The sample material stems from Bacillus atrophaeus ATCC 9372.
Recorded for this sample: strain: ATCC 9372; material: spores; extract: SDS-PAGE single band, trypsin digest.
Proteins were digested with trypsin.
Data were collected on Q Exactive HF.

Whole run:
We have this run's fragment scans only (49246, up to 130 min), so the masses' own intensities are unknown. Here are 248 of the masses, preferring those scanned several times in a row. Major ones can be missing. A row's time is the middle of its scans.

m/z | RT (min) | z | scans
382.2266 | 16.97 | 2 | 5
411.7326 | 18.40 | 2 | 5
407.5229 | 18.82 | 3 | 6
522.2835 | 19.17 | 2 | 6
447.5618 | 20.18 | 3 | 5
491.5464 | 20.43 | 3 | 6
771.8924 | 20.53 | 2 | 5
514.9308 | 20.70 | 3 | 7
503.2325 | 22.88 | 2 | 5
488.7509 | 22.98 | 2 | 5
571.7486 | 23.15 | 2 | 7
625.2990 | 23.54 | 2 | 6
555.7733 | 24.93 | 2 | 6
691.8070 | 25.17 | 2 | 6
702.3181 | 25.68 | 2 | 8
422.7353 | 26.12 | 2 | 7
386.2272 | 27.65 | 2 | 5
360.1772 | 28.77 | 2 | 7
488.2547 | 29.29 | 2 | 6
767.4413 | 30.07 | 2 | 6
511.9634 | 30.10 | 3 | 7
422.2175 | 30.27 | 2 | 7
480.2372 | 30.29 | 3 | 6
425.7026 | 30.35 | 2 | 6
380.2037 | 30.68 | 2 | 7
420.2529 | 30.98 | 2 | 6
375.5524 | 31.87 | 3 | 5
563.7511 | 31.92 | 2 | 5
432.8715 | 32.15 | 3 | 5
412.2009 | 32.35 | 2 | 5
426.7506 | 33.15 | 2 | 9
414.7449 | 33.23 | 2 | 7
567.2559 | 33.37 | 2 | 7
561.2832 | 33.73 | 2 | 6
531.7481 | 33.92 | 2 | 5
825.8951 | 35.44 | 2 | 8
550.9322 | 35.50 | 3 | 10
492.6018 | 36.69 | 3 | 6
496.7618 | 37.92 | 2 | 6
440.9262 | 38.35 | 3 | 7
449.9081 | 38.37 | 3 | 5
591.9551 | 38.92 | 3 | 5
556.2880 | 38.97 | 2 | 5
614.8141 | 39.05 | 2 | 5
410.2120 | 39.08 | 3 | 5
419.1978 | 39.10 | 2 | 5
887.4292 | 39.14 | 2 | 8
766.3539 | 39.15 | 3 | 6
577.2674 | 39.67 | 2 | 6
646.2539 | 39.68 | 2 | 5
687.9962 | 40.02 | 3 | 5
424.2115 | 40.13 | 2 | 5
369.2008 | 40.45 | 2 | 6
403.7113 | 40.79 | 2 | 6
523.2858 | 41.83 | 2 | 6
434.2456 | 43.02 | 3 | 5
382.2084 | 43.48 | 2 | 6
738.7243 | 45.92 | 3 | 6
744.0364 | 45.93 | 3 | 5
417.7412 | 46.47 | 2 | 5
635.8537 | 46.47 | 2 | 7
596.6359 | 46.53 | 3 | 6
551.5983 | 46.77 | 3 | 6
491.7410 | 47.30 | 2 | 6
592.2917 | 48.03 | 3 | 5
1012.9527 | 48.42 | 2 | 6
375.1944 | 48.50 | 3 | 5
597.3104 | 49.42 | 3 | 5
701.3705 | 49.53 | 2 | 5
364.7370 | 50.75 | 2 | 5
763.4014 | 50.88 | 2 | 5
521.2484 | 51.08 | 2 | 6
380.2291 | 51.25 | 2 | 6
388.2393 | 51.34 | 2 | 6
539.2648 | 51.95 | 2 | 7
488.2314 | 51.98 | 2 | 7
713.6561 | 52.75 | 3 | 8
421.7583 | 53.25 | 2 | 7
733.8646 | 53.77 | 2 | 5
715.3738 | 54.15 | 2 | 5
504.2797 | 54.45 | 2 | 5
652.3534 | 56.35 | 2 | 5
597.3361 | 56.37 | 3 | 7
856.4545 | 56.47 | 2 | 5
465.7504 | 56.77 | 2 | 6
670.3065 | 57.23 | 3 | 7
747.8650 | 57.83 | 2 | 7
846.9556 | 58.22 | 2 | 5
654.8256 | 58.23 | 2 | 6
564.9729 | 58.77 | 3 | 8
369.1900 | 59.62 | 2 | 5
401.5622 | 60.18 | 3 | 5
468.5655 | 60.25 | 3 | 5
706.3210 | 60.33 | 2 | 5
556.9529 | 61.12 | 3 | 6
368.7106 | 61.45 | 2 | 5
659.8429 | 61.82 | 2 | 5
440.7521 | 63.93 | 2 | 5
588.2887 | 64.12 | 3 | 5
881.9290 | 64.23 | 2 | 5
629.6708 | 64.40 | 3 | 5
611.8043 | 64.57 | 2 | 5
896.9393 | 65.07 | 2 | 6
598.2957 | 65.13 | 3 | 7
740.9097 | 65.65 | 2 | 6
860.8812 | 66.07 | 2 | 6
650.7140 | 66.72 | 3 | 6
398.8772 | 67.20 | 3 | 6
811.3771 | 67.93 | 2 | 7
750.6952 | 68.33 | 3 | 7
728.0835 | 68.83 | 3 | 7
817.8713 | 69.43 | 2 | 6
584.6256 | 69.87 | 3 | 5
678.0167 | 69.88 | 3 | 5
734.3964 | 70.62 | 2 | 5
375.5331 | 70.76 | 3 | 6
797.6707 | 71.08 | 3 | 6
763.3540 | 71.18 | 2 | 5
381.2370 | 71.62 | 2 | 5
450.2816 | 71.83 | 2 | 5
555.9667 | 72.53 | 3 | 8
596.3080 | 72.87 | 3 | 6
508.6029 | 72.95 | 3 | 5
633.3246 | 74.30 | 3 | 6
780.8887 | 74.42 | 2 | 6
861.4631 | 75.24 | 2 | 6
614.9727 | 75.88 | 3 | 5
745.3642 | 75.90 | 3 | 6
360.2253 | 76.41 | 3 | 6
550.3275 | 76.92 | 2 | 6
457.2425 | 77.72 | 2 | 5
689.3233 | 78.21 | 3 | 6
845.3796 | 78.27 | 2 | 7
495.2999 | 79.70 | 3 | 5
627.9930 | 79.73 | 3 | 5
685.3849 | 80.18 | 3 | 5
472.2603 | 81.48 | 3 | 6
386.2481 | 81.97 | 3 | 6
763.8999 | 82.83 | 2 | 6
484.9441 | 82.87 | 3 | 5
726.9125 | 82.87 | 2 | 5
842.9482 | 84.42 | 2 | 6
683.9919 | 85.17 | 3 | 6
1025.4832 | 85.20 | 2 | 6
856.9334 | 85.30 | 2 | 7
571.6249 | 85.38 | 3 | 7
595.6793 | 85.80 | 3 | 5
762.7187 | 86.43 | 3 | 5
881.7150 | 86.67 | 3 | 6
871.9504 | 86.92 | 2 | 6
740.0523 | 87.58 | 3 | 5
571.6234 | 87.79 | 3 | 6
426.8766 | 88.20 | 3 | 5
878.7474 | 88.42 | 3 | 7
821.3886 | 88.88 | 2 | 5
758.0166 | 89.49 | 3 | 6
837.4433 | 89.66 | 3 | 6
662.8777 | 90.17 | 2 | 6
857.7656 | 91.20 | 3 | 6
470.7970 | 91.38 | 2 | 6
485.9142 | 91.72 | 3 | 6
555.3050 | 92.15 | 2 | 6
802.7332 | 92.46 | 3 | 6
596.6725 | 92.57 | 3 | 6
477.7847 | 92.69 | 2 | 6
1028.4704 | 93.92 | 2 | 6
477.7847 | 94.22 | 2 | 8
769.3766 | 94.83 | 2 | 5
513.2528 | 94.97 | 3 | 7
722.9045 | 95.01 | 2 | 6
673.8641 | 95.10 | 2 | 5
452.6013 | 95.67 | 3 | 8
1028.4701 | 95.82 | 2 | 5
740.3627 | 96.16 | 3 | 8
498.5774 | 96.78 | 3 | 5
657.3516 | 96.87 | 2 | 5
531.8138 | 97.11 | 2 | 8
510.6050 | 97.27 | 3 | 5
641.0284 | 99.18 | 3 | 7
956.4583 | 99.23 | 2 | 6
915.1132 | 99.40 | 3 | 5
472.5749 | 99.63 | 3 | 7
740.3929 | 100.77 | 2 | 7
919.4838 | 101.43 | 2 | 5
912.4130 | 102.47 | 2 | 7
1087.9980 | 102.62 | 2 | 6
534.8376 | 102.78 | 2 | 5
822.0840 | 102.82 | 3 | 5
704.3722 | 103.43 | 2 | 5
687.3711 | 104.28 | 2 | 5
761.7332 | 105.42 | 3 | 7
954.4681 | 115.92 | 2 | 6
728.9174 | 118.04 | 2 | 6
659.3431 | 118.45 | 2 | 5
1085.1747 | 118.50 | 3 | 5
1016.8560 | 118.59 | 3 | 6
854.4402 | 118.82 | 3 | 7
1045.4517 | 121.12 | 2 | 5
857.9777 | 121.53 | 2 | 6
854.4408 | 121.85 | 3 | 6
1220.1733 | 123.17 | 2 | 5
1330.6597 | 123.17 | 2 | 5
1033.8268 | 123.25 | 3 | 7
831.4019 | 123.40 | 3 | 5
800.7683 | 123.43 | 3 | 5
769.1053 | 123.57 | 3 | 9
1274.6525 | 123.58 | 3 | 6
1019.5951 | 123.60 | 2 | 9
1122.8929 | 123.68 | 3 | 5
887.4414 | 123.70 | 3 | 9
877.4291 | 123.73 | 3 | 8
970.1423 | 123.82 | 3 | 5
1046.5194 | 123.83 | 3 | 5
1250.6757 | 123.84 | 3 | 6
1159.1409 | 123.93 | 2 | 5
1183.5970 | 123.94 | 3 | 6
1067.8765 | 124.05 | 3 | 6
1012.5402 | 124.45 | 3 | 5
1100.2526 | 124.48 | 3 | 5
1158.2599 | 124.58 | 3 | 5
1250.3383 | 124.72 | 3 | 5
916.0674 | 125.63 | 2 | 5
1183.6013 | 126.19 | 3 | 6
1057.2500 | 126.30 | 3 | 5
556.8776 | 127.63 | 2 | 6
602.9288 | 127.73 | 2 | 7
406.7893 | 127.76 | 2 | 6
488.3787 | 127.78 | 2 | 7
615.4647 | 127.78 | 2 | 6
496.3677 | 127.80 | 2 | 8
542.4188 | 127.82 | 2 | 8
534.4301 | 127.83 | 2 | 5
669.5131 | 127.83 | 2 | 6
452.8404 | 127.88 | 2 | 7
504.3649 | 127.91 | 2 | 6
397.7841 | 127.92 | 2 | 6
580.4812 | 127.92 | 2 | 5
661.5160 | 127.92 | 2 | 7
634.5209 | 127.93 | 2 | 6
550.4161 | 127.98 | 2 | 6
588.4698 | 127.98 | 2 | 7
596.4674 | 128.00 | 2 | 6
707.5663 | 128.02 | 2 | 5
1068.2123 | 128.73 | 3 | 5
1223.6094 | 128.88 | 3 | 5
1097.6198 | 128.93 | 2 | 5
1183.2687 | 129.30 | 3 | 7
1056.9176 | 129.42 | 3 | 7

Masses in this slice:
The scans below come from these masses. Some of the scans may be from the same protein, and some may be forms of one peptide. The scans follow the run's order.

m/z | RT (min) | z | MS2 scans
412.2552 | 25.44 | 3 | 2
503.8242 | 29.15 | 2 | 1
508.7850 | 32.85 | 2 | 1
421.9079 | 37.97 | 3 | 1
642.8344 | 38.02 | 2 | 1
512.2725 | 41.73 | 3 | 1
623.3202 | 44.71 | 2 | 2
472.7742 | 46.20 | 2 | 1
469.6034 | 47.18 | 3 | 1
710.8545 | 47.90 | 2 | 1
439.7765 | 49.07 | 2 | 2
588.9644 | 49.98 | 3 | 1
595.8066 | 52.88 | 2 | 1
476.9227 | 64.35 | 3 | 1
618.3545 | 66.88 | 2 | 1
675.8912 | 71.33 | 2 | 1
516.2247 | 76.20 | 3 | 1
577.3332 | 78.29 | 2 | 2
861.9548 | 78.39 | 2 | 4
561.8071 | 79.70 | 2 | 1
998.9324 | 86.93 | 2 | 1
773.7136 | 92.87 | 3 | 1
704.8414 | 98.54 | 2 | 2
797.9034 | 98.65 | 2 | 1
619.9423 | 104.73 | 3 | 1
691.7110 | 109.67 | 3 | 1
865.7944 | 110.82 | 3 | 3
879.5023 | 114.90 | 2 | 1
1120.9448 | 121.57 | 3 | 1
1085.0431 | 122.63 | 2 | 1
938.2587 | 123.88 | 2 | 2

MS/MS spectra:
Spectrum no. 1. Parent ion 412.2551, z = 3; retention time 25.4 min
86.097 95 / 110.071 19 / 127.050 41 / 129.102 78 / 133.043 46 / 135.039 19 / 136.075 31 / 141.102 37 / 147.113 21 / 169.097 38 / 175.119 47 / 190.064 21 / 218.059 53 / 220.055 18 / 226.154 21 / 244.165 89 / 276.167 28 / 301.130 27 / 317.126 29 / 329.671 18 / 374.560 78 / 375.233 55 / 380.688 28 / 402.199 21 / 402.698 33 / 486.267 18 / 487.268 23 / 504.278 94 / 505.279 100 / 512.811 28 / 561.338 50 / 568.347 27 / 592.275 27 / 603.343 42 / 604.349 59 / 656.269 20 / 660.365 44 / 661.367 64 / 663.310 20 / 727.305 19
Marked peaks: {"immonium L/I": 86.097, "y1-H2O": 129.102, "y1": 147.113, "y2-H2O": 226.154, "y2": 244.165, "y10³⁺": 374.560, "y9²⁺": 512.811, "y10²⁺": 561.338, "y5": 568.347}
Call: IPAEKKPNIPK (secure, 99%)
From: Menaquinol:cytochrome c reductase cytochrome c subunit (BATR1942_09140, A0ABM5LYE8)
Apparently also in the isolation window: C[Carbamidomethyl]GVEVTR (2+, m/z 410.70): y1 175.119, b2 218.059, y2 276.167, b3 317.126, y3 375.233, y4 504.278, y5 603.343, y6 660.365

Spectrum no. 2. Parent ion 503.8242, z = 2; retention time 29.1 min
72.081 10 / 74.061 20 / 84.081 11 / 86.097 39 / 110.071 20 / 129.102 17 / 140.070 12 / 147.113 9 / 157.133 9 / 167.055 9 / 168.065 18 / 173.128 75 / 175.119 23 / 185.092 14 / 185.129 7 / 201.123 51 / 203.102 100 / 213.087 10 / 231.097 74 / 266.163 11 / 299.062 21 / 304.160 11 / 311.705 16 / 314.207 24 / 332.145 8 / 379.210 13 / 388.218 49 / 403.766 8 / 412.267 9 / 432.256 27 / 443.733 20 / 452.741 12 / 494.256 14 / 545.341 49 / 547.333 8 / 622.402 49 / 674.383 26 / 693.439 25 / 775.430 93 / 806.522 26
Marked peaks: {"immonium K-NH3": 84.081, "immonium L/I": 86.097, "immonium H": 110.071, "y1-H2O": 129.102, "y1": 147.113, "a2": 173.128, "b2": 201.123, "y5²⁺": 311.705, "b3": 314.207, "y7²⁺": 403.766, "y3": 412.267, "y5": 622.402, "y6": 693.439, "y7": 806.522}
Call: SLLAPLHKK (secure, 99%)
From: Large ribosomal subunit protein uL2 (rplB, A0ABN3ZIV0)

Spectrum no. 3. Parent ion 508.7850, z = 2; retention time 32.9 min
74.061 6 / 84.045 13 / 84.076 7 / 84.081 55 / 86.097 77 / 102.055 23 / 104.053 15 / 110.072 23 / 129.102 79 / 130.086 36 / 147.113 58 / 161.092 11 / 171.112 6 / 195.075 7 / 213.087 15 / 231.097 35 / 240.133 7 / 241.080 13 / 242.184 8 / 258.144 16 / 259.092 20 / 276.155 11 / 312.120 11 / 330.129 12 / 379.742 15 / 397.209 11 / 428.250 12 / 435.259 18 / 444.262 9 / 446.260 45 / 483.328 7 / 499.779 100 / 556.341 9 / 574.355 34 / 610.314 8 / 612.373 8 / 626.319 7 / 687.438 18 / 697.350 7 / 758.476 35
Marked peaks: {"immonium E-H2O": 84.045, "immonium K-NH3": 84.081, "immonium L/I": 86.097, "a1": 102.055, "y1-H2O": 129.102, "y1-NH3": 130.086, "y1": 147.113, "int(GL)": 171.112, "a2": 231.097, "b2-H2O": 241.080, "int(LK)": 242.184, "y2-H2O": 258.144, "b2": 259.092, "y2": 276.155, "b3-H2O": 312.120, "b3": 330.129, "y7²⁺": 379.742, "y4-H2O": 428.250, "y8-H2O²⁺": 435.259, "y8²⁺": 444.262, "y4": 446.260, "prec-H2O²⁺": 499.779, "y5-H2O": 556.341, "y5": 574.355, "b6-H2O": 610.314, "y6": 687.438, "y7": 758.476}
Call: EEALKGLEK (secure, 99%)
From: Ribosome-binding factor A (rbfA, A0ABM5LWF5)

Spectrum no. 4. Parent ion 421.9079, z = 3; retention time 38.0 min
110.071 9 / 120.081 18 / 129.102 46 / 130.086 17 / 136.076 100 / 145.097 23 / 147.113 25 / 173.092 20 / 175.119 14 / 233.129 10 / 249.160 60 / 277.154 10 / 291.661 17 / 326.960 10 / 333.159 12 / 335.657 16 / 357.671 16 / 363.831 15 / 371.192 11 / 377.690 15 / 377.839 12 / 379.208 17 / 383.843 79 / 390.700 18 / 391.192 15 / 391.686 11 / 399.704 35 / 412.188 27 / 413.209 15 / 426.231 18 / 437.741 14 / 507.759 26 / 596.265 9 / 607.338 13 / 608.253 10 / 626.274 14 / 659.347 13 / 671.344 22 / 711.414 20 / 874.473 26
Marked peaks: {"immonium H": 110.071, "y1-H2O": 129.102, "y1-NH3": 130.086, "immonium Y": 136.076, "y1": 147.113, "a2": 249.160, "b2": 277.154, "y7²⁺": 437.741, "y6": 711.414, "y7": 874.473}
Call: LYIYGKHEIK (probable, 90%)
From: N5-carboxyaminoimidazole ribonucleotide synthase (purK, A0ABM5LTJ5)

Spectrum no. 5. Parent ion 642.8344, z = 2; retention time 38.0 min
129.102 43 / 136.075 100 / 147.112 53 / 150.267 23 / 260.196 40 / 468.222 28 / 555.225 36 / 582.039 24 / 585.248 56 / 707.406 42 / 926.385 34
Marked peaks: {"y1-H2O": 129.102, "immonium Y": 136.075, "y1": 147.112, "y2": 260.196, "y6": 707.406, "b9": 926.385}
Call: GGYDGKGQYVIK (probable, 90%)
From: N5-carboxyaminoimidazole ribonucleotide synthase (purK, A0ABM5LTJ5)

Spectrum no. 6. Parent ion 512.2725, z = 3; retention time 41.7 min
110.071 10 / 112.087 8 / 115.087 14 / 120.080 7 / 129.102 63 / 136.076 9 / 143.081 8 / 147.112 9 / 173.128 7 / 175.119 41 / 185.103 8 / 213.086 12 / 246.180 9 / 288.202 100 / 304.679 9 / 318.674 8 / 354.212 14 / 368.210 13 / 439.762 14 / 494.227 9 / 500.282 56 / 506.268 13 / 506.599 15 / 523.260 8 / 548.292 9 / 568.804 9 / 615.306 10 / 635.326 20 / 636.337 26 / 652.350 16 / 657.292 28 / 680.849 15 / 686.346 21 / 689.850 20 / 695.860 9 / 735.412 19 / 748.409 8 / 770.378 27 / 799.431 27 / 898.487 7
Marked peaks: {"immonium R-NH3": 112.087, "immonium Y": 136.076, "y1": 175.119, "y7²⁺": 439.762, "prec-H2O³⁺": 506.268, "prec-NH3³⁺": 506.599, "y4-NH3": 548.292, "y9²⁺": 568.804, "y5-NH3": 635.326, "y5": 652.350, "b6": 657.292, "b12²⁺": 680.849, "y6-NH3": 748.409, "b7": 770.378}
Call: GANREELLSAYRR (probable, 90%)
From: UPF0223 protein BATR1942_05095 (BATR1942_05095, A0ABN3ZB64)

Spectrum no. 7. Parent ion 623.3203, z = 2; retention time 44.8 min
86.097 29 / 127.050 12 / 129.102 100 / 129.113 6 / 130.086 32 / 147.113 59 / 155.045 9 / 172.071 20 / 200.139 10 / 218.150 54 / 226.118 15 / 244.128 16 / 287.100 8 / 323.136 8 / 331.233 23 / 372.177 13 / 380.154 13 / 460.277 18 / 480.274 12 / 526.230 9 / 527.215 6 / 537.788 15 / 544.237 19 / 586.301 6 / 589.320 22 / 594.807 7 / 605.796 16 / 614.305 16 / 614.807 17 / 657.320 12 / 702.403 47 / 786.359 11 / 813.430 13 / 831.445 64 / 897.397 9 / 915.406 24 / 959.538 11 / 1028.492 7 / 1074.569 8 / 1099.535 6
Marked peaks: {"immonium L/I": 86.097, "y1-H2O": 129.102, "y1-NH3": 130.086, "y1": 147.113, "b2-NH3": 155.045, "b2": 172.071, "y2-H2O": 200.139, "y2": 218.150, "int(DK)": 244.128, "b3": 287.100, "y3": 331.233, "int(ELE)": 372.177, "y4": 460.277, "y8²⁺": 480.274, "b5-H2O": 526.230, "b5-NH3": 527.215, "y9²⁺": 537.788, "b5": 544.237, "y10-NH3²⁺": 586.301, "y5": 589.320, "y10²⁺": 594.807, "prec-NH3²⁺": 614.807, "b6": 657.320, "y6": 702.403, "b7": 786.359, "y7-H2O": 813.430, "y7": 831.445, "b8-H2O": 897.397, "b8": 915.406, "y8": 959.538, "b9": 1028.492, "y9": 1074.569, "b10": 1099.535}
Call: GNDKELEELAK (secure, 99%)
From: Menaquinol:cytochrome c reductase cytochrome c subunit (BATR1942_09140, A0ABM5LYE8)

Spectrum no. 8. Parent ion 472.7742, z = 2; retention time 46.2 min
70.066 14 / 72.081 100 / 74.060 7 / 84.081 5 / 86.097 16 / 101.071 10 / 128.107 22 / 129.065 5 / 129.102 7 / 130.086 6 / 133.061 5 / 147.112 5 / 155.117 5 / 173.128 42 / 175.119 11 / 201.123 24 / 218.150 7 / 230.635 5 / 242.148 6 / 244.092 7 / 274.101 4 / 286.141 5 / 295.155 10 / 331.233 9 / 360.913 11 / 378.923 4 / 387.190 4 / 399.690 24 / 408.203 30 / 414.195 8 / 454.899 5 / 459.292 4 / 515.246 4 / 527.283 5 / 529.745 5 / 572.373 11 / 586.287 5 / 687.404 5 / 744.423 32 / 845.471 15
Marked peaks: {"immonium V": 72.081, "immonium T": 74.060, "immonium K-NH3": 84.081, "immonium L/I": 86.097, "immonium Q": 101.071, "y1-H2O": 129.102, "y1-NH3": 130.086, "y1": 147.112, "a2": 173.128, "b2": 201.123, "y2": 218.150, "int(LQ)": 242.148, "int(TGD)": 274.101, "int(GDL)": 286.141, "y3": 331.233, "int(GDLQ)": 414.195, "y4": 459.292, "y5": 572.373, "y6": 687.404, "y7": 744.423, "y8": 845.471}
Call: VTGDLQIAK (secure, 99%)
From: Ribosome-binding factor A (rbfA, A0ABM5LWF5)

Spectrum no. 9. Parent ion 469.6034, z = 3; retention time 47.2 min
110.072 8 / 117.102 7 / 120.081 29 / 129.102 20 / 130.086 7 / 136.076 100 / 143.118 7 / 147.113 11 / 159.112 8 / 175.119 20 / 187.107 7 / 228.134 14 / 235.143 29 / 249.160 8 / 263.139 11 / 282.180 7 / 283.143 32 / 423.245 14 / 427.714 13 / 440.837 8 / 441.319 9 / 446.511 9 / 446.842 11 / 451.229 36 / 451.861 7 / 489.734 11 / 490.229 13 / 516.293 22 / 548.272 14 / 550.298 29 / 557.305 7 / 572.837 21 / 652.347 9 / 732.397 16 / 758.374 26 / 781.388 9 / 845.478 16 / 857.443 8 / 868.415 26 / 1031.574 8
Marked peaks: {"immonium Y": 136.076, "y1": 175.119, "a2": 235.143, "b2": 263.139, "y7²⁺": 423.245, "y9²⁺": 516.293, "y10²⁺": 572.837, "y6": 732.397, "y7": 845.478, "y9": 1031.574}
Call: VYISVLGDEKKR (probable, 90%)
From: Ribosome-binding factor A (rbfA, A0ABM5LWF5)
Apparently also in the isolation window: LRSEASNVVFER (3+, m/z 469.58): y3 451.229, y4 550.298, b5 557.305, b7 758.374, b8 857.443

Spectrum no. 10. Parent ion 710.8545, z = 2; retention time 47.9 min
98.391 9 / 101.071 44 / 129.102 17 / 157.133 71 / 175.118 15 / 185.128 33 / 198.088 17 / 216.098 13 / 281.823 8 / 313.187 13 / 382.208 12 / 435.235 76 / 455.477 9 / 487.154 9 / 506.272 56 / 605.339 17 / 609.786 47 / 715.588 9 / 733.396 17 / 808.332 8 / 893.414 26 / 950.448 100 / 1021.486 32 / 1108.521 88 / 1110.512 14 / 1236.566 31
Marked peaks: {"immonium Q": 101.071, "a2": 157.133, "y1": 175.118, "b2": 185.128, "int(QS-H2O)": 198.088, "int(QS)": 216.098, "b3": 313.187, "b4-H2O": 382.208, "y3": 435.235, "y4": 506.272, "y5": 605.339, "y11-H2O²⁺": 609.786, "y6": 733.396, "y8": 950.448, "y9": 1021.486, "y10": 1108.521, "y11": 1236.566}
Call: AIQSAGC[Carbamidomethyl]QVAPYR (secure, 99%)
From: N5-carboxyaminoimidazole ribonucleotide synthase (purK, A0ABM5LTJ5)

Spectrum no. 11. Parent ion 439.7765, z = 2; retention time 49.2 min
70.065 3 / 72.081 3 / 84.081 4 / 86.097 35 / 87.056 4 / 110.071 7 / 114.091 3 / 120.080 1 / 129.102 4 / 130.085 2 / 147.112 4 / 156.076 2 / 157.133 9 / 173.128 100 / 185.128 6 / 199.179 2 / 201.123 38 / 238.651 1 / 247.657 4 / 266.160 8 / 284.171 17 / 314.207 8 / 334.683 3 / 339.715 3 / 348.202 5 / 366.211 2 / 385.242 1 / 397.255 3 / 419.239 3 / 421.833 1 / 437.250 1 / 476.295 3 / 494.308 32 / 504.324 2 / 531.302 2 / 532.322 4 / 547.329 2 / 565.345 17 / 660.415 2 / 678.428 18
Compared with scan 2, this peptide measures about 128.10 Da lighter. The peaks in common include scan 2's b2, b3 and y1. Moved by the same mass, divided by the ion's charge: scan 2's y3 to 284.171 (y2 here), y5 to 494.308 (y4 here), y5²⁺ to 247.657 (y4²⁺ here), y6 to 565.345 (y5 here), y7 to 678.428 (y6 here).
Marked peaks: {"immonium P": 70.065, "immonium K-NH3": 84.081, "immonium L/I": 86.097, "immonium H": 110.071, "y1-H2O": 129.102, "y1-NH3": 130.085, "y1": 147.112, "int(LA-CO)": 157.133, "a2": 173.128, "int(LA)": 185.128, "b2": 201.123, "y4²⁺": 247.657, "y2-H2O": 266.160, "y2": 284.171, "b3": 314.207, "y6²⁺": 339.715, "int(PLH)": 348.202, "b4": 385.242, "y3": 397.255, "int(APLH)": 419.239, "y4-H2O": 476.295, "y4": 494.308, "y5": 565.345, "y6": 678.428}
Call: SLLAPLHK (secure, 99%)
From: Large ribosomal subunit protein uL2 (rplB, A0ABN3ZIV0)

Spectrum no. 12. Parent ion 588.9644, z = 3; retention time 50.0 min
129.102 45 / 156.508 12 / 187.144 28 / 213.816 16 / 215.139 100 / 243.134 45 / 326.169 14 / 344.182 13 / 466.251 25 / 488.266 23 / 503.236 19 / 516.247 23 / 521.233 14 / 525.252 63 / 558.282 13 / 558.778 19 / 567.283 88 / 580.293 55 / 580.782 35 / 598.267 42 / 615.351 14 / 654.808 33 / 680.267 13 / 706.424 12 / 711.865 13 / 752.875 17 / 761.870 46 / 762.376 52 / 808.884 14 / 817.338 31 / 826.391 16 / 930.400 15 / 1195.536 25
Marked peaks: {"a2": 215.139, "b2": 243.134, "b3-H2O": 326.169, "b3": 344.182, "y9-NH3²⁺": 521.233, "y10²⁺": 598.267, "y11²⁺": 654.808, "y6": 680.267, "y13-H2O²⁺": 752.875, "y13²⁺": 761.870, "y13²⁺ iso1": 762.376, "y7": 817.338, "y14²⁺": 826.391, "y8": 930.400, "y10": 1195.536}
Call: IETLIHQLHSDKDSE (secure, 99%)
From: Ribosome-binding factor A (rbfA, A0ABM5LWF5)

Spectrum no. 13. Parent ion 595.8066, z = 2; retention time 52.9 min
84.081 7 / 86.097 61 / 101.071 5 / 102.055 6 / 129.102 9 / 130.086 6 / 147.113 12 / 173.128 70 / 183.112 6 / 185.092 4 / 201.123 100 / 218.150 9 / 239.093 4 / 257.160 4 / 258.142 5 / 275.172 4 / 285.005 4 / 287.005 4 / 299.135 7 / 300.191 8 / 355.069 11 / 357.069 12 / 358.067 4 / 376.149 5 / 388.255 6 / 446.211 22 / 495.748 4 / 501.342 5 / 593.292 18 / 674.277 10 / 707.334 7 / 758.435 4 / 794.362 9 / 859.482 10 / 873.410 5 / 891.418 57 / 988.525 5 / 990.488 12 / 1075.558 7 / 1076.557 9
Marked peaks: {"immonium K-NH3": 84.081, "y1-H2O": 129.102, "y1-NH3": 130.086, "y1": 147.113, "a2": 173.128, "b2-H2O": 183.112, "int(PS)": 185.092, "b2": 201.123, "y2": 218.150, "int(PSN)": 299.135, "b3": 300.191, "int(PYD)": 376.149, "y8²⁺": 446.211, "y9²⁺": 495.748, "y5": 593.292, "int(PSNPYD)": 674.277, "y6": 707.334, "y7": 794.362, "y8-H2O": 873.410, "y8": 891.418, "y9": 990.488}
Call: TVVPSNPYDAK (secure, 99%)
From: Acetoin dehydrogenase E1 component TPP-dependent subunit beta (BATR1942_01645, A0ABM5LTX2)
Apparently also in the isolation window: ISETEQLIQK (2+, m/z 594.83): y2 275.172, y3 388.255, y4 501.342, y6 758.435, y7 859.482, y8 988.525, y9 1075.558

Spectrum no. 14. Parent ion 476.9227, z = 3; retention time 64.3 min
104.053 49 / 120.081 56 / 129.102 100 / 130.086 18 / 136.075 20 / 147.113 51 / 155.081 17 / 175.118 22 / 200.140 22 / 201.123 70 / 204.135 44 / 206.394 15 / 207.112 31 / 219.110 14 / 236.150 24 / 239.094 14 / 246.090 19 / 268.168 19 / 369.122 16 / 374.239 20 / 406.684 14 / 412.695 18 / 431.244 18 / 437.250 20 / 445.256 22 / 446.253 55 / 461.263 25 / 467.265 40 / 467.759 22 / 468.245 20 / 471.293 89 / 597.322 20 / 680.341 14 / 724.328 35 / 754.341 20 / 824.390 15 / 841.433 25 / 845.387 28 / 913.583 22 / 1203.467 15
Marked peaks: {"immonium M": 104.053, "y1-H2O": 129.102, "y1-NH3": 130.086, "y1": 147.113, "y2": 204.135, "y5²⁺": 236.150, "b2": 246.090, "y4": 374.239, "y5": 471.293, "b7": 845.387}
Call: MNIKENDLPGIGK (secure, 99%)
From: K+/H+ antiporter for K+ efflux (BATR1942_02550, A0ABM5LUD9)

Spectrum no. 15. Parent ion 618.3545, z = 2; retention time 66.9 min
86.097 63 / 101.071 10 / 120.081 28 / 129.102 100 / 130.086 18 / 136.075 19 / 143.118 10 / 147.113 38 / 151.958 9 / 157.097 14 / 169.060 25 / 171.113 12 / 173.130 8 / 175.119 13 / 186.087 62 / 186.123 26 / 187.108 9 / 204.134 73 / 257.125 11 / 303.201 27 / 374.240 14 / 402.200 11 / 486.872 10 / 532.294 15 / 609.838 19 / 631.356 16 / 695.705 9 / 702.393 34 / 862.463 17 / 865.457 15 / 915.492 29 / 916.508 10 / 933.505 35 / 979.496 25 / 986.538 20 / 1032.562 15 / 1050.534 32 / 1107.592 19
Marked peaks: {"immonium L/I": 86.097, "immonium F": 120.081, "y1-H2O": 129.102, "y1-NH3": 130.086, "int(AV-CO)": 143.118, "y1": 147.113, "int(VG)": 157.097, "int(AV)": 171.113, "b2": 186.123, "y2-NH3": 187.108, "y2": 204.134, "y3": 303.201, "y4": 374.240, "b4": 402.200, "prec-NH3²⁺": 609.838, "b8": 862.463, "b9-H2O": 915.492, "b9": 933.505, "b10": 1032.562, "y11": 1107.592}
Call: KGTDVTLFAVGK (secure, 99%)
From: Acetoin dehydrogenase E1 component TPP-dependent subunit beta (BATR1942_01645, A0ABM5LTX2)

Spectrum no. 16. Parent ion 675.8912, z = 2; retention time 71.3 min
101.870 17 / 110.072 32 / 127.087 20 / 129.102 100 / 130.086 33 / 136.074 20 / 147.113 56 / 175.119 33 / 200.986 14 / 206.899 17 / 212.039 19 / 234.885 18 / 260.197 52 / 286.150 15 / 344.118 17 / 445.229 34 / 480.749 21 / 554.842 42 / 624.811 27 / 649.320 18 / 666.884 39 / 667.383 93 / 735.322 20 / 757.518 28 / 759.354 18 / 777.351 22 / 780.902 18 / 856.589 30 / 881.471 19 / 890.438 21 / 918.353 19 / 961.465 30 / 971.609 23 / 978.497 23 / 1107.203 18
Marked peaks: {"immonium H": 110.072, "y1-H2O": 129.102, "y1-NH3": 130.086, "y1": 147.113, "y2": 260.197, "b8-H2O²⁺": 445.229, "b9-H2O²⁺": 480.749, "y10²⁺": 554.842, "prec-H2O²⁺": 666.884, "prec-NH3²⁺": 667.383, "y7": 757.518, "b7-NH3": 777.351, "y8": 856.589, "b8-NH3": 890.438, "b9-NH3": 961.465, "y9": 971.609, "b9": 978.497}
Call: QNHDVTVIAIIK (secure, 99%)
From: K+/H+ antiporter for K+ efflux (BATR1942_02550, A0ABM5LUD9)

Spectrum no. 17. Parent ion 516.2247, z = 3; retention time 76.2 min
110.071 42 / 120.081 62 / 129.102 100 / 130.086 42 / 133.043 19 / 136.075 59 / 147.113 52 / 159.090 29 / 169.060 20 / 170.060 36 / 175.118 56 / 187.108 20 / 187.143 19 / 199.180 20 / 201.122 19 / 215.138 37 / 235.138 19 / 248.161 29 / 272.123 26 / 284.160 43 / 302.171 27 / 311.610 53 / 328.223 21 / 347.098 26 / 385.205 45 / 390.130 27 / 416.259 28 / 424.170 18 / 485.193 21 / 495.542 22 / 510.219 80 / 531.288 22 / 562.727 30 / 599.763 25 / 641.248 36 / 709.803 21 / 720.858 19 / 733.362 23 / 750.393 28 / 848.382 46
Marked peaks: -
Call: unknown

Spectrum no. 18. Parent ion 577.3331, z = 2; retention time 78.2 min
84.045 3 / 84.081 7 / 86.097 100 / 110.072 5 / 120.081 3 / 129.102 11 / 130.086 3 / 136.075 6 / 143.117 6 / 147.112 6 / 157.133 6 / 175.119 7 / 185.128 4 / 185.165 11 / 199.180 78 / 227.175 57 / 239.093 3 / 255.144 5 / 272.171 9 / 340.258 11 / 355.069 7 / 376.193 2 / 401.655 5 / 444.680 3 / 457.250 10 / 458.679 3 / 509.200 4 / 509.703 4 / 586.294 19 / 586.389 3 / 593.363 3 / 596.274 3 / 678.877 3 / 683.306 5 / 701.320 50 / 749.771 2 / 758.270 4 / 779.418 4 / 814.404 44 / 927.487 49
Marked peaks: {"immonium E-H2O": 84.045, "immonium L/I": 86.097, "y1": 175.119, "a2": 199.180, "b2": 227.175, "y2-NH3": 255.144, "y2": 272.171, "b3": 340.258, "y4": 457.250, "y5": 586.294, "y6-H2O": 683.306, "y6": 701.320, "y7": 814.404, "y8": 927.487}
Call: LIIIDEANPR (secure, 99%)
From: Acetoin dehydrogenase E1 component TPP-dependent subunit beta (BATR1942_01645, A0ABM5LTX2)

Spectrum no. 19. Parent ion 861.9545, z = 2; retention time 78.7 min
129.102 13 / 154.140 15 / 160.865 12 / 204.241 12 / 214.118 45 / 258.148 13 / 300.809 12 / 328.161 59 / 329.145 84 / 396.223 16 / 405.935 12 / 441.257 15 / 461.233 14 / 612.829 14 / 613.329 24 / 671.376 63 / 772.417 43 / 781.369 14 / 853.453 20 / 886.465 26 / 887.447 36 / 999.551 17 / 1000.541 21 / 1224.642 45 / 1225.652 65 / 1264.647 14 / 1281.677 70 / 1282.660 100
Marked peaks: -
Call: unknown

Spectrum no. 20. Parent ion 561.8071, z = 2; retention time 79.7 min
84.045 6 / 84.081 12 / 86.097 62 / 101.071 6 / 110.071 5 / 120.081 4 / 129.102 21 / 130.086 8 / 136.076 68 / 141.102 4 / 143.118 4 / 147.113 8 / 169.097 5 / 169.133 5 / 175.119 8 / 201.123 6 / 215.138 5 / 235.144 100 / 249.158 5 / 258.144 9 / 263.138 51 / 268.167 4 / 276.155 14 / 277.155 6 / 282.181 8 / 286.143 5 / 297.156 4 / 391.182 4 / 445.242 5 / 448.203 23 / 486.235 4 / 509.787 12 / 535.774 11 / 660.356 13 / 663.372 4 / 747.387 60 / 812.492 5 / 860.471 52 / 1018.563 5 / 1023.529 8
Compared with scan 9, this peptide measures about 284.19 Da lighter. The peaks in common include that scan's b2. Shifted by that mass: that scan's y6 to 448.203 (y4 here), y9 to 747.387 (y7 here).
Marked peaks: {"immonium E-H2O": 84.045, "immonium K-NH3": 84.081, "immonium L/I": 86.097, "y1-H2O": 129.102, "y1-NH3": 130.086, "immonium Y": 136.076, "y1": 147.113, "int(IS)": 201.123, "a2": 235.144, "int(YI-CO)": 249.158, "y2-H2O": 258.144, "b2": 263.138, "y2": 276.155, "int(YI)": 277.155, "y3": 391.182, "b4-H2O": 445.242, "y4": 448.203, "y6": 660.356, "y7": 747.387, "y8": 860.471, "y9": 1023.529}
Call: VYISVLGDEK (secure, 99%)
From: Ribosome-binding factor A (rbfA, A0ABM5LWF5)

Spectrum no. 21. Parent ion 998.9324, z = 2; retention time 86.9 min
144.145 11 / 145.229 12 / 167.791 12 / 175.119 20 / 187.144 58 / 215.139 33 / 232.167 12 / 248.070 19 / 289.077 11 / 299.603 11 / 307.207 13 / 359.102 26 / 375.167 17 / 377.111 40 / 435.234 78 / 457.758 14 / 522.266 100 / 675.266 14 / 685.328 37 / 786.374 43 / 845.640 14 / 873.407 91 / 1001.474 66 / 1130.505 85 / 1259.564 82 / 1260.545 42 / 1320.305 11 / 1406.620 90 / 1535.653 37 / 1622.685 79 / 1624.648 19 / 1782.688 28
Marked peaks: {"y1": 175.119, "a2": 187.144, "b2": 215.139, "int(C[Carbamidomethyl]S)": 248.070, "int(C[Carbamidomethyl]SE-H2O)": 359.102, "b3": 375.167, "int(C[Carbamidomethyl]SE)": 377.111, "y3": 435.234, "y4": 522.266, "y5": 685.328, "y6": 786.374, "y7": 873.407, "y8": 1001.474, "y9": 1130.505, "y10": 1259.564, "y11": 1406.620, "y12": 1535.653, "y13": 1622.685}
Call: TLC[Carbamidomethyl]SEFEEQSTYSPYR (secure, 99%)
From: UPF0223 protein BATR1942_05095 (BATR1942_05095, A0ABN3ZB64)

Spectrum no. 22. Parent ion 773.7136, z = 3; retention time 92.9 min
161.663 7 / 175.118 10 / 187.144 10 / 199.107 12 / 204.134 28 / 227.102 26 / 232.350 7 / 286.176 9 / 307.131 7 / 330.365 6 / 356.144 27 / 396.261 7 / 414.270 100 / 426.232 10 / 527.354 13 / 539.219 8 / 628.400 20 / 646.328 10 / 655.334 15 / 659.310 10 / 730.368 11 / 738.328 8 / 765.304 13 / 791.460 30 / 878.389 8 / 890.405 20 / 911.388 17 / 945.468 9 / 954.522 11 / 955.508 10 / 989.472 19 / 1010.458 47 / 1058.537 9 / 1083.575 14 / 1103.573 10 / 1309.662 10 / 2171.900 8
Marked peaks: {"int(PE-CO)": 199.107, "y2": 204.134, "int(PE)": 227.102, "int(PEE)": 356.144, "y4-H2O": 396.261, "y4": 414.270, "y5": 527.354, "y6": 628.400, "y11-H2O²⁺": 646.328, "y11²⁺": 655.334, "y7": 791.460, "b8": 911.388, "y8": 954.522, "b9": 1010.458, "y9": 1083.575, "y11": 1309.662}
Call: TSYNMKGEVPEEYYTIPLGK (probable, 90%)
From: Acetoin dehydrogenase E1 component TPP-dependent subunit beta (BATR1942_01645, A0ABM5LTX2)

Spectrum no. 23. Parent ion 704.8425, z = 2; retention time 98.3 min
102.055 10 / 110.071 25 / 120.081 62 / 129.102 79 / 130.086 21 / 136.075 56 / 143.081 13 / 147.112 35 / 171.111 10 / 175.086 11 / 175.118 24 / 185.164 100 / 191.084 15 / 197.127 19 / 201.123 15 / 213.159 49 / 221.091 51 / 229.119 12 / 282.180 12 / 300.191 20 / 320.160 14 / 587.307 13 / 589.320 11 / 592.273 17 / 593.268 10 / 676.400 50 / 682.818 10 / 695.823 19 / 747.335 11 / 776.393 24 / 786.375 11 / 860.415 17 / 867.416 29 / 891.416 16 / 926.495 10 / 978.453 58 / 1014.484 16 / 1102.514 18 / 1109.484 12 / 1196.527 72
Marked peaks: {"immonium E": 102.055, "y1-H2O": 129.102, "y1-NH3": 130.086, "y1": 147.112, "a2": 185.164, "b2": 213.159, "b3-H2O": 282.180, "b3": 300.191, "y5": 592.273, "y7": 776.393, "y8": 891.416, "y9": 978.453, "y10": 1109.484, "y11": 1196.527}
Call: IVSMSDAINEAMK (secure, 99%)
From: Acetoin dehydrogenase E1 component TPP-dependent subunit beta (BATR1942_01645, A0ABM5LTX2)

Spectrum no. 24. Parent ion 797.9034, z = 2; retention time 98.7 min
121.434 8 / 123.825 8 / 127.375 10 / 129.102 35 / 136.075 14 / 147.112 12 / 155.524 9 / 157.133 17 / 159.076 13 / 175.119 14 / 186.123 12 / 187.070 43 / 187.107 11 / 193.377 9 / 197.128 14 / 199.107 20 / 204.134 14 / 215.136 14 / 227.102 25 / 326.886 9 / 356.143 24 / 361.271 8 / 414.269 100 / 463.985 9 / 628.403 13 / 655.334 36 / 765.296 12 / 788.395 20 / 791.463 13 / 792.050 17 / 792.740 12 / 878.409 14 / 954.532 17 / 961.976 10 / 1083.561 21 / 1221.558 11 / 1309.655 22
Compared with scan 22, this peptide measures about 724.33 Da lighter. The peaks in common include that scan's y2, y4, y6, y7, y8, y9, y11 and y11²⁺.
Marked peaks: {"y1-H2O": 129.102, "immonium Y": 136.075, "y1": 147.112, "a2": 159.076, "y2-H2O": 186.123, "b2": 187.070, "y2-NH3": 187.107, "int(VP)": 197.128, "int(PE-CO)": 199.107, "y2": 204.134, "int(TI)": 215.136, "int(PE)": 227.102, "int(PEE)": 356.143, "y4": 414.269, "y6": 628.403, "y11²⁺": 655.334, "y7": 791.463, "y8": 954.532, "y9": 1083.561, "y11": 1309.655}
Call: GEVPEEYYTIPLGK (secure, 99%)
From: Acetoin dehydrogenase E1 component TPP-dependent subunit beta (BATR1942_01645, A0ABM5LTX2)

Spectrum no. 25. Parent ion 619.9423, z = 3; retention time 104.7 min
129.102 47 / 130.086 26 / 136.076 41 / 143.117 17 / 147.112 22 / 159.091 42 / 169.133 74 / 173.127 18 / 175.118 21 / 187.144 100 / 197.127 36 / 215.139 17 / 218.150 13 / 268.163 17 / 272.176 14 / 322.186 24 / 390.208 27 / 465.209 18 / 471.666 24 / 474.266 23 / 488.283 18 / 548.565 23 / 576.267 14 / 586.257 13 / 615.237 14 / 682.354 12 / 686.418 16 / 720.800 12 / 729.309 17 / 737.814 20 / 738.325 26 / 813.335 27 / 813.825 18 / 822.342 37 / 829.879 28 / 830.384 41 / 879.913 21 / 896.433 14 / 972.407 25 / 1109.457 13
Marked peaks: -
Call: no peptide assigned

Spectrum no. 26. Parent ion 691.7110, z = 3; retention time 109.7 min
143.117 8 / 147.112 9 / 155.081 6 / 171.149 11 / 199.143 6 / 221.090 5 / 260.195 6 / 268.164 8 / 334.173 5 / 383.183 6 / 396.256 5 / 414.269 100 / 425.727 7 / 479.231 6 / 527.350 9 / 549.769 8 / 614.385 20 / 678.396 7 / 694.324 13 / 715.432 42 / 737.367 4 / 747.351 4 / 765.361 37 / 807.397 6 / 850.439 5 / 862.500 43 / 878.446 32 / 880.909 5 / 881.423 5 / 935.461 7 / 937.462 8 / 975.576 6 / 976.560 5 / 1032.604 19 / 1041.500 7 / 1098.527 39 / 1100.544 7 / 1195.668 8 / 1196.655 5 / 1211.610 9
Marked peaks: {"y1": 147.112, "int(PG)": 155.081, "int(YG)": 221.090, "y2": 260.195, "int(IPG)": 268.164, "int(LYG)": 334.173, "b8²⁺": 383.183, "y4-H2O": 396.256, "y4": 414.269, "b5": 479.231, "y5": 527.350, "b11²⁺": 549.769, "y6": 614.385, "b7": 694.324, "y7": 715.432, "a8": 737.367, "b8-H2O": 747.351, "b8": 765.361, "y8": 862.500, "b9": 878.446, "y9": 975.576, "y10": 1032.604, "b10": 1041.500, "b11": 1098.527, "y11": 1195.668, "b12": 1211.610}
Call: AAAQHSQALYGLFTSIPGLK (secure, 99%)
From: Acetoin dehydrogenase E1 component TPP-dependent subunit beta (BATR1942_01645, A0ABM5LTX2)

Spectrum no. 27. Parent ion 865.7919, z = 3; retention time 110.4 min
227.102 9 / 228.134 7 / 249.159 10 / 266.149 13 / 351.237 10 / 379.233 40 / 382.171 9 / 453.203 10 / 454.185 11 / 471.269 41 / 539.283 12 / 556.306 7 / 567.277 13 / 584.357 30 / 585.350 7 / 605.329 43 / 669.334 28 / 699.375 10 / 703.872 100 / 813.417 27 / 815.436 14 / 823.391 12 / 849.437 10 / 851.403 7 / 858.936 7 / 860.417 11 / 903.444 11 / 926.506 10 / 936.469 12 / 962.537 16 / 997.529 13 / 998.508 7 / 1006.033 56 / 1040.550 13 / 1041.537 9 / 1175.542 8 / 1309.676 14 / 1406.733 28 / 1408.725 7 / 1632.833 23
Marked peaks: -
Call: not identified

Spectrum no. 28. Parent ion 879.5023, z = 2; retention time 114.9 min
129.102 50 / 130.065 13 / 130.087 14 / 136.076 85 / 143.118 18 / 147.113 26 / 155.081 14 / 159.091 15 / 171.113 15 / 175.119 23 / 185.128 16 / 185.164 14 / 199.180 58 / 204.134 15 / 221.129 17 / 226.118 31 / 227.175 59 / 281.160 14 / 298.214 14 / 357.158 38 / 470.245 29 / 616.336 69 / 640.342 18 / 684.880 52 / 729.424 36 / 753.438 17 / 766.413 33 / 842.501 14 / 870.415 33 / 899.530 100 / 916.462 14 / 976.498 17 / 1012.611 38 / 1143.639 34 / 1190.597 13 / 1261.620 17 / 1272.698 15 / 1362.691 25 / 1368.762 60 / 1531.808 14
Marked peaks: {"y1-H2O": 129.102, "y1-NH3": 130.087, "immonium Y": 136.076, "int(IG-CO)": 143.118, "y1": 147.113, "int(PG)": 155.081, "int(IG)": 171.113, "a2": 199.180, "y2": 204.134, "int(PGA)": 226.118, "b2": 227.175, "int(PGAM)": 357.158, "int(PGAMI)": 470.245, "y7": 616.336, "y15²⁺": 684.880, "y8": 729.424, "y16²⁺": 766.413, "y9": 842.501, "y10": 899.530, "y11": 1012.611, "y12": 1143.639, "y15": 1368.762, "y16": 1531.808}
Call: IIYPGAMIGIIGGGQLGK (secure, 99%)
From: N5-carboxyaminoimidazole ribonucleotide synthase (purK, A0ABM5LTJ5)

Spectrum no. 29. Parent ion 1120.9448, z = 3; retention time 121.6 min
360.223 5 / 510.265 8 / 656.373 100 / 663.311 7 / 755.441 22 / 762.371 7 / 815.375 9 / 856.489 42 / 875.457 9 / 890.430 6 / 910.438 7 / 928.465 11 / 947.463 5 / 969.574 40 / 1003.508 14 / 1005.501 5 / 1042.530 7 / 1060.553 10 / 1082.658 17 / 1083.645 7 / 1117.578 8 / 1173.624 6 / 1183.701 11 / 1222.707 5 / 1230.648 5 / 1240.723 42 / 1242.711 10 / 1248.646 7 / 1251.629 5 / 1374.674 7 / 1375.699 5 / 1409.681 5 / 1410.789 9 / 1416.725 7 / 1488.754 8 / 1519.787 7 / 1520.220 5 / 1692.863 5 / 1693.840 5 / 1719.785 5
Marked peaks: -
Call: not identified

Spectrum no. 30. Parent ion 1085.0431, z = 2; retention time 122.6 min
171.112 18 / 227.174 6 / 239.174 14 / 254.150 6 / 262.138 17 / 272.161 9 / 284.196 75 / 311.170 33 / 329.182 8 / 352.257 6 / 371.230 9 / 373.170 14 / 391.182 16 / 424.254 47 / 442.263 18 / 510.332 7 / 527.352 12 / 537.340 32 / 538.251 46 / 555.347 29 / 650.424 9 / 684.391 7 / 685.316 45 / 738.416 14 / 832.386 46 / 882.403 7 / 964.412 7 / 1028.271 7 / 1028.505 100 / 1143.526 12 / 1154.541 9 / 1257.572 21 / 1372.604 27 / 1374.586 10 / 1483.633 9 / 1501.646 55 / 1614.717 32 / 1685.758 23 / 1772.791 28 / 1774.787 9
Marked peaks: {"b2": 171.112, "int(LL)": 227.174, "int(LSA-H2O)": 254.150, "y2": 262.138, "int(LSA)": 272.161, "b3": 284.196, "y3-H2O": 373.170, "y3": 391.182, "a6": 527.352, "b6-H2O": 537.340, "y4": 538.251, "b6": 555.347, "b7-H2O": 650.424, "y5": 685.316, "y6": 832.386, "y8": 1028.505, "y9": 1143.526, "y10": 1257.572, "y11": 1372.604, "y12-H2O": 1483.633, "y12": 1501.646, "y13": 1614.717, "y14": 1685.758, "y15": 1772.791}
Call: GLLLSAIEDNDPVFFFEDK (secure, 99%)
From: Acetoin dehydrogenase E1 component TPP-dependent subunit beta (BATR1942_01645, A0ABM5LTX2)

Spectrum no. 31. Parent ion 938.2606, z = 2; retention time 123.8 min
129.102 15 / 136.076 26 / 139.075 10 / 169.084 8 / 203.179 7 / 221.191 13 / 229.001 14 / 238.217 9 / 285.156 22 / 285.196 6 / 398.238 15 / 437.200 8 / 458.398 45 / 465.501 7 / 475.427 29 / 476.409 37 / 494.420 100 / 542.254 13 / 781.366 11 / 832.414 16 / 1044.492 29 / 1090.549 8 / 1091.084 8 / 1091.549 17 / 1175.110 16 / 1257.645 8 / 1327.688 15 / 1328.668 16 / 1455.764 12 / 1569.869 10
Marked peaks: -
Call: no confident match

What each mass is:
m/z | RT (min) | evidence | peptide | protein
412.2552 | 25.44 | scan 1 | IPAEKKPNIPK | Menaquinol:cytochrome c reductase cytochrome c subunit (A0ABM5LYE8)
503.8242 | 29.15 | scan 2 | SLLAPLHKK | rplB
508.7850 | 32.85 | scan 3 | EEALKGLEK | rbfA
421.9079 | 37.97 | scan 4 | LYIYGKHEIK | purK
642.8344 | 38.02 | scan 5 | GGYDGKGQYVIK | purK
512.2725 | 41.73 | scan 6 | GANREELLSAYRR | UPF0223 protein BATR1942_05095 (A0ABN3ZB64)
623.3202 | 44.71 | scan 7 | GNDKELEELAK | Menaquinol:cytochrome c reductase cytochrome c subunit (A0ABM5LYE8)
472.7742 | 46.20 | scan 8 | VTGDLQIAK | rbfA
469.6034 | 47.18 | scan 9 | VYISVLGDEKKR | rbfA
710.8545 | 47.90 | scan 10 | AIQSAGC[Carbamidomethyl]QVAPYR | purK
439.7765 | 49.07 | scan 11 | SLLAPLHK | rplB
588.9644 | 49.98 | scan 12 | IETLIHQLHSDKDSE | rbfA
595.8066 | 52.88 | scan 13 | TVVPSNPYDAK | Acetoin dehydrogenase E1 component TPP-dependent subunit beta (A0ABM5LTX2)
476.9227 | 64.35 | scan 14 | MNIKENDLPGIGK | K+/H+ antiporter for K+ efflux (A0ABM5LUD9)
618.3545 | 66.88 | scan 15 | KGTDVTLFAVGK | Acetoin dehydrogenase E1 component TPP-dependent subunit beta (A0ABM5LTX2)
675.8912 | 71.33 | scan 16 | QNHDVTVIAIIK | K+/H+ antiporter for K+ efflux (A0ABM5LUD9)
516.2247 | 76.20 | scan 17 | not assigned | -
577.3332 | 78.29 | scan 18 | LIIIDEANPR | Acetoin dehydrogenase E1 component TPP-dependent subunit beta (A0ABM5LTX2)
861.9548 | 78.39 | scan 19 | not assigned | -
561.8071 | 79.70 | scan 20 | VYISVLGDEK | rbfA
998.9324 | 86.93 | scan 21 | TLC[Carbamidomethyl]SEFEEQSTYSPYR | UPF0223 protein BATR1942_05095 (A0ABN3ZB64)
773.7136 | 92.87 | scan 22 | TSYNMKGEVPEEYYTIPLGK | Acetoin dehydrogenase E1 component TPP-dependent subunit beta (A0ABM5LTX2)
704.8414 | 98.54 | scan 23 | IVSMSDAINEAMK | Acetoin dehydrogenase E1 component TPP-dependent subunit beta (A0ABM5LTX2)
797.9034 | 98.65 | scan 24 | GEVPEEYYTIPLGK | Acetoin dehydrogenase E1 component TPP-dependent subunit beta (A0ABM5LTX2)
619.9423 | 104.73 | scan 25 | not assigned | -
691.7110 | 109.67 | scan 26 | AAAQHSQALYGLFTSIPGLK | Acetoin dehydrogenase E1 component TPP-dependent subunit beta (A0ABM5LTX2)
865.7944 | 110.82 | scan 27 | not assigned | -
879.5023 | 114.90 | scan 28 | IIYPGAMIGIIGGGQLGK | purK
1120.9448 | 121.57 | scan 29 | not assigned | -
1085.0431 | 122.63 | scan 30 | GLLLSAIEDNDPVFFFEDK | Acetoin dehydrogenase E1 component TPP-dependent subunit beta (A0ABM5LTX2)
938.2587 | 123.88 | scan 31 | not assigned | -

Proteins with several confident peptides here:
- Scans 1 and 7: 2 peptides of Menaquinol:cytochrome c reductase cytochrome c subunit (BATR1942_09140, A0ABM5LYE8). These scans cover residues 15-25 and 237-247 of its 255 residues.
- Scans 2 and 11: 2 peptides of Large ribosomal subunit protein uL2 (rplB, A0ABN3ZIV0). These scans cover residues 32-40 of its 277 residues.
- Scans 3, 8, 9, 12 and 20: 5 peptides of Ribosome-binding factor A (rbfA, A0ABM5LWF5). These scans cover residues 39-68 and 103-117 of its 117 residues.
- Scans 4, 5, 10 and 28: 4 peptides of N5-carboxyaminoimidazole ribonucleotide synthase (purK, A0ABM5LTJ5). These scans cover residues 5-22, 114-126, 152-163 and 336-345 of its 380 residues.
- Scans 6 and 21: 2 peptides of UPF0223 protein BATR1942_05095 (BATR1942_05095, A0ABN3ZB64). These scans cover residues 33-45 and 58-73 of its 88 residues.
- Scans 13, 15, 18, 22, 23, 24, 26 and 30: 8 peptides of Acetoin dehydrogenase E1 component TPP-dependent subunit beta (BATR1942_01645, A0ABM5LTX2). These scans cover residues 4-16, 138-207, 213-224 and 269-278 of its 342 residues.
- Scans 14 and 16: 2 peptides of K+/H+ antiporter for K+ efflux (BATR1942_02550, A0ABM5LUD9). These scans cover residues 1-13 and 111-122 of its 165 residues.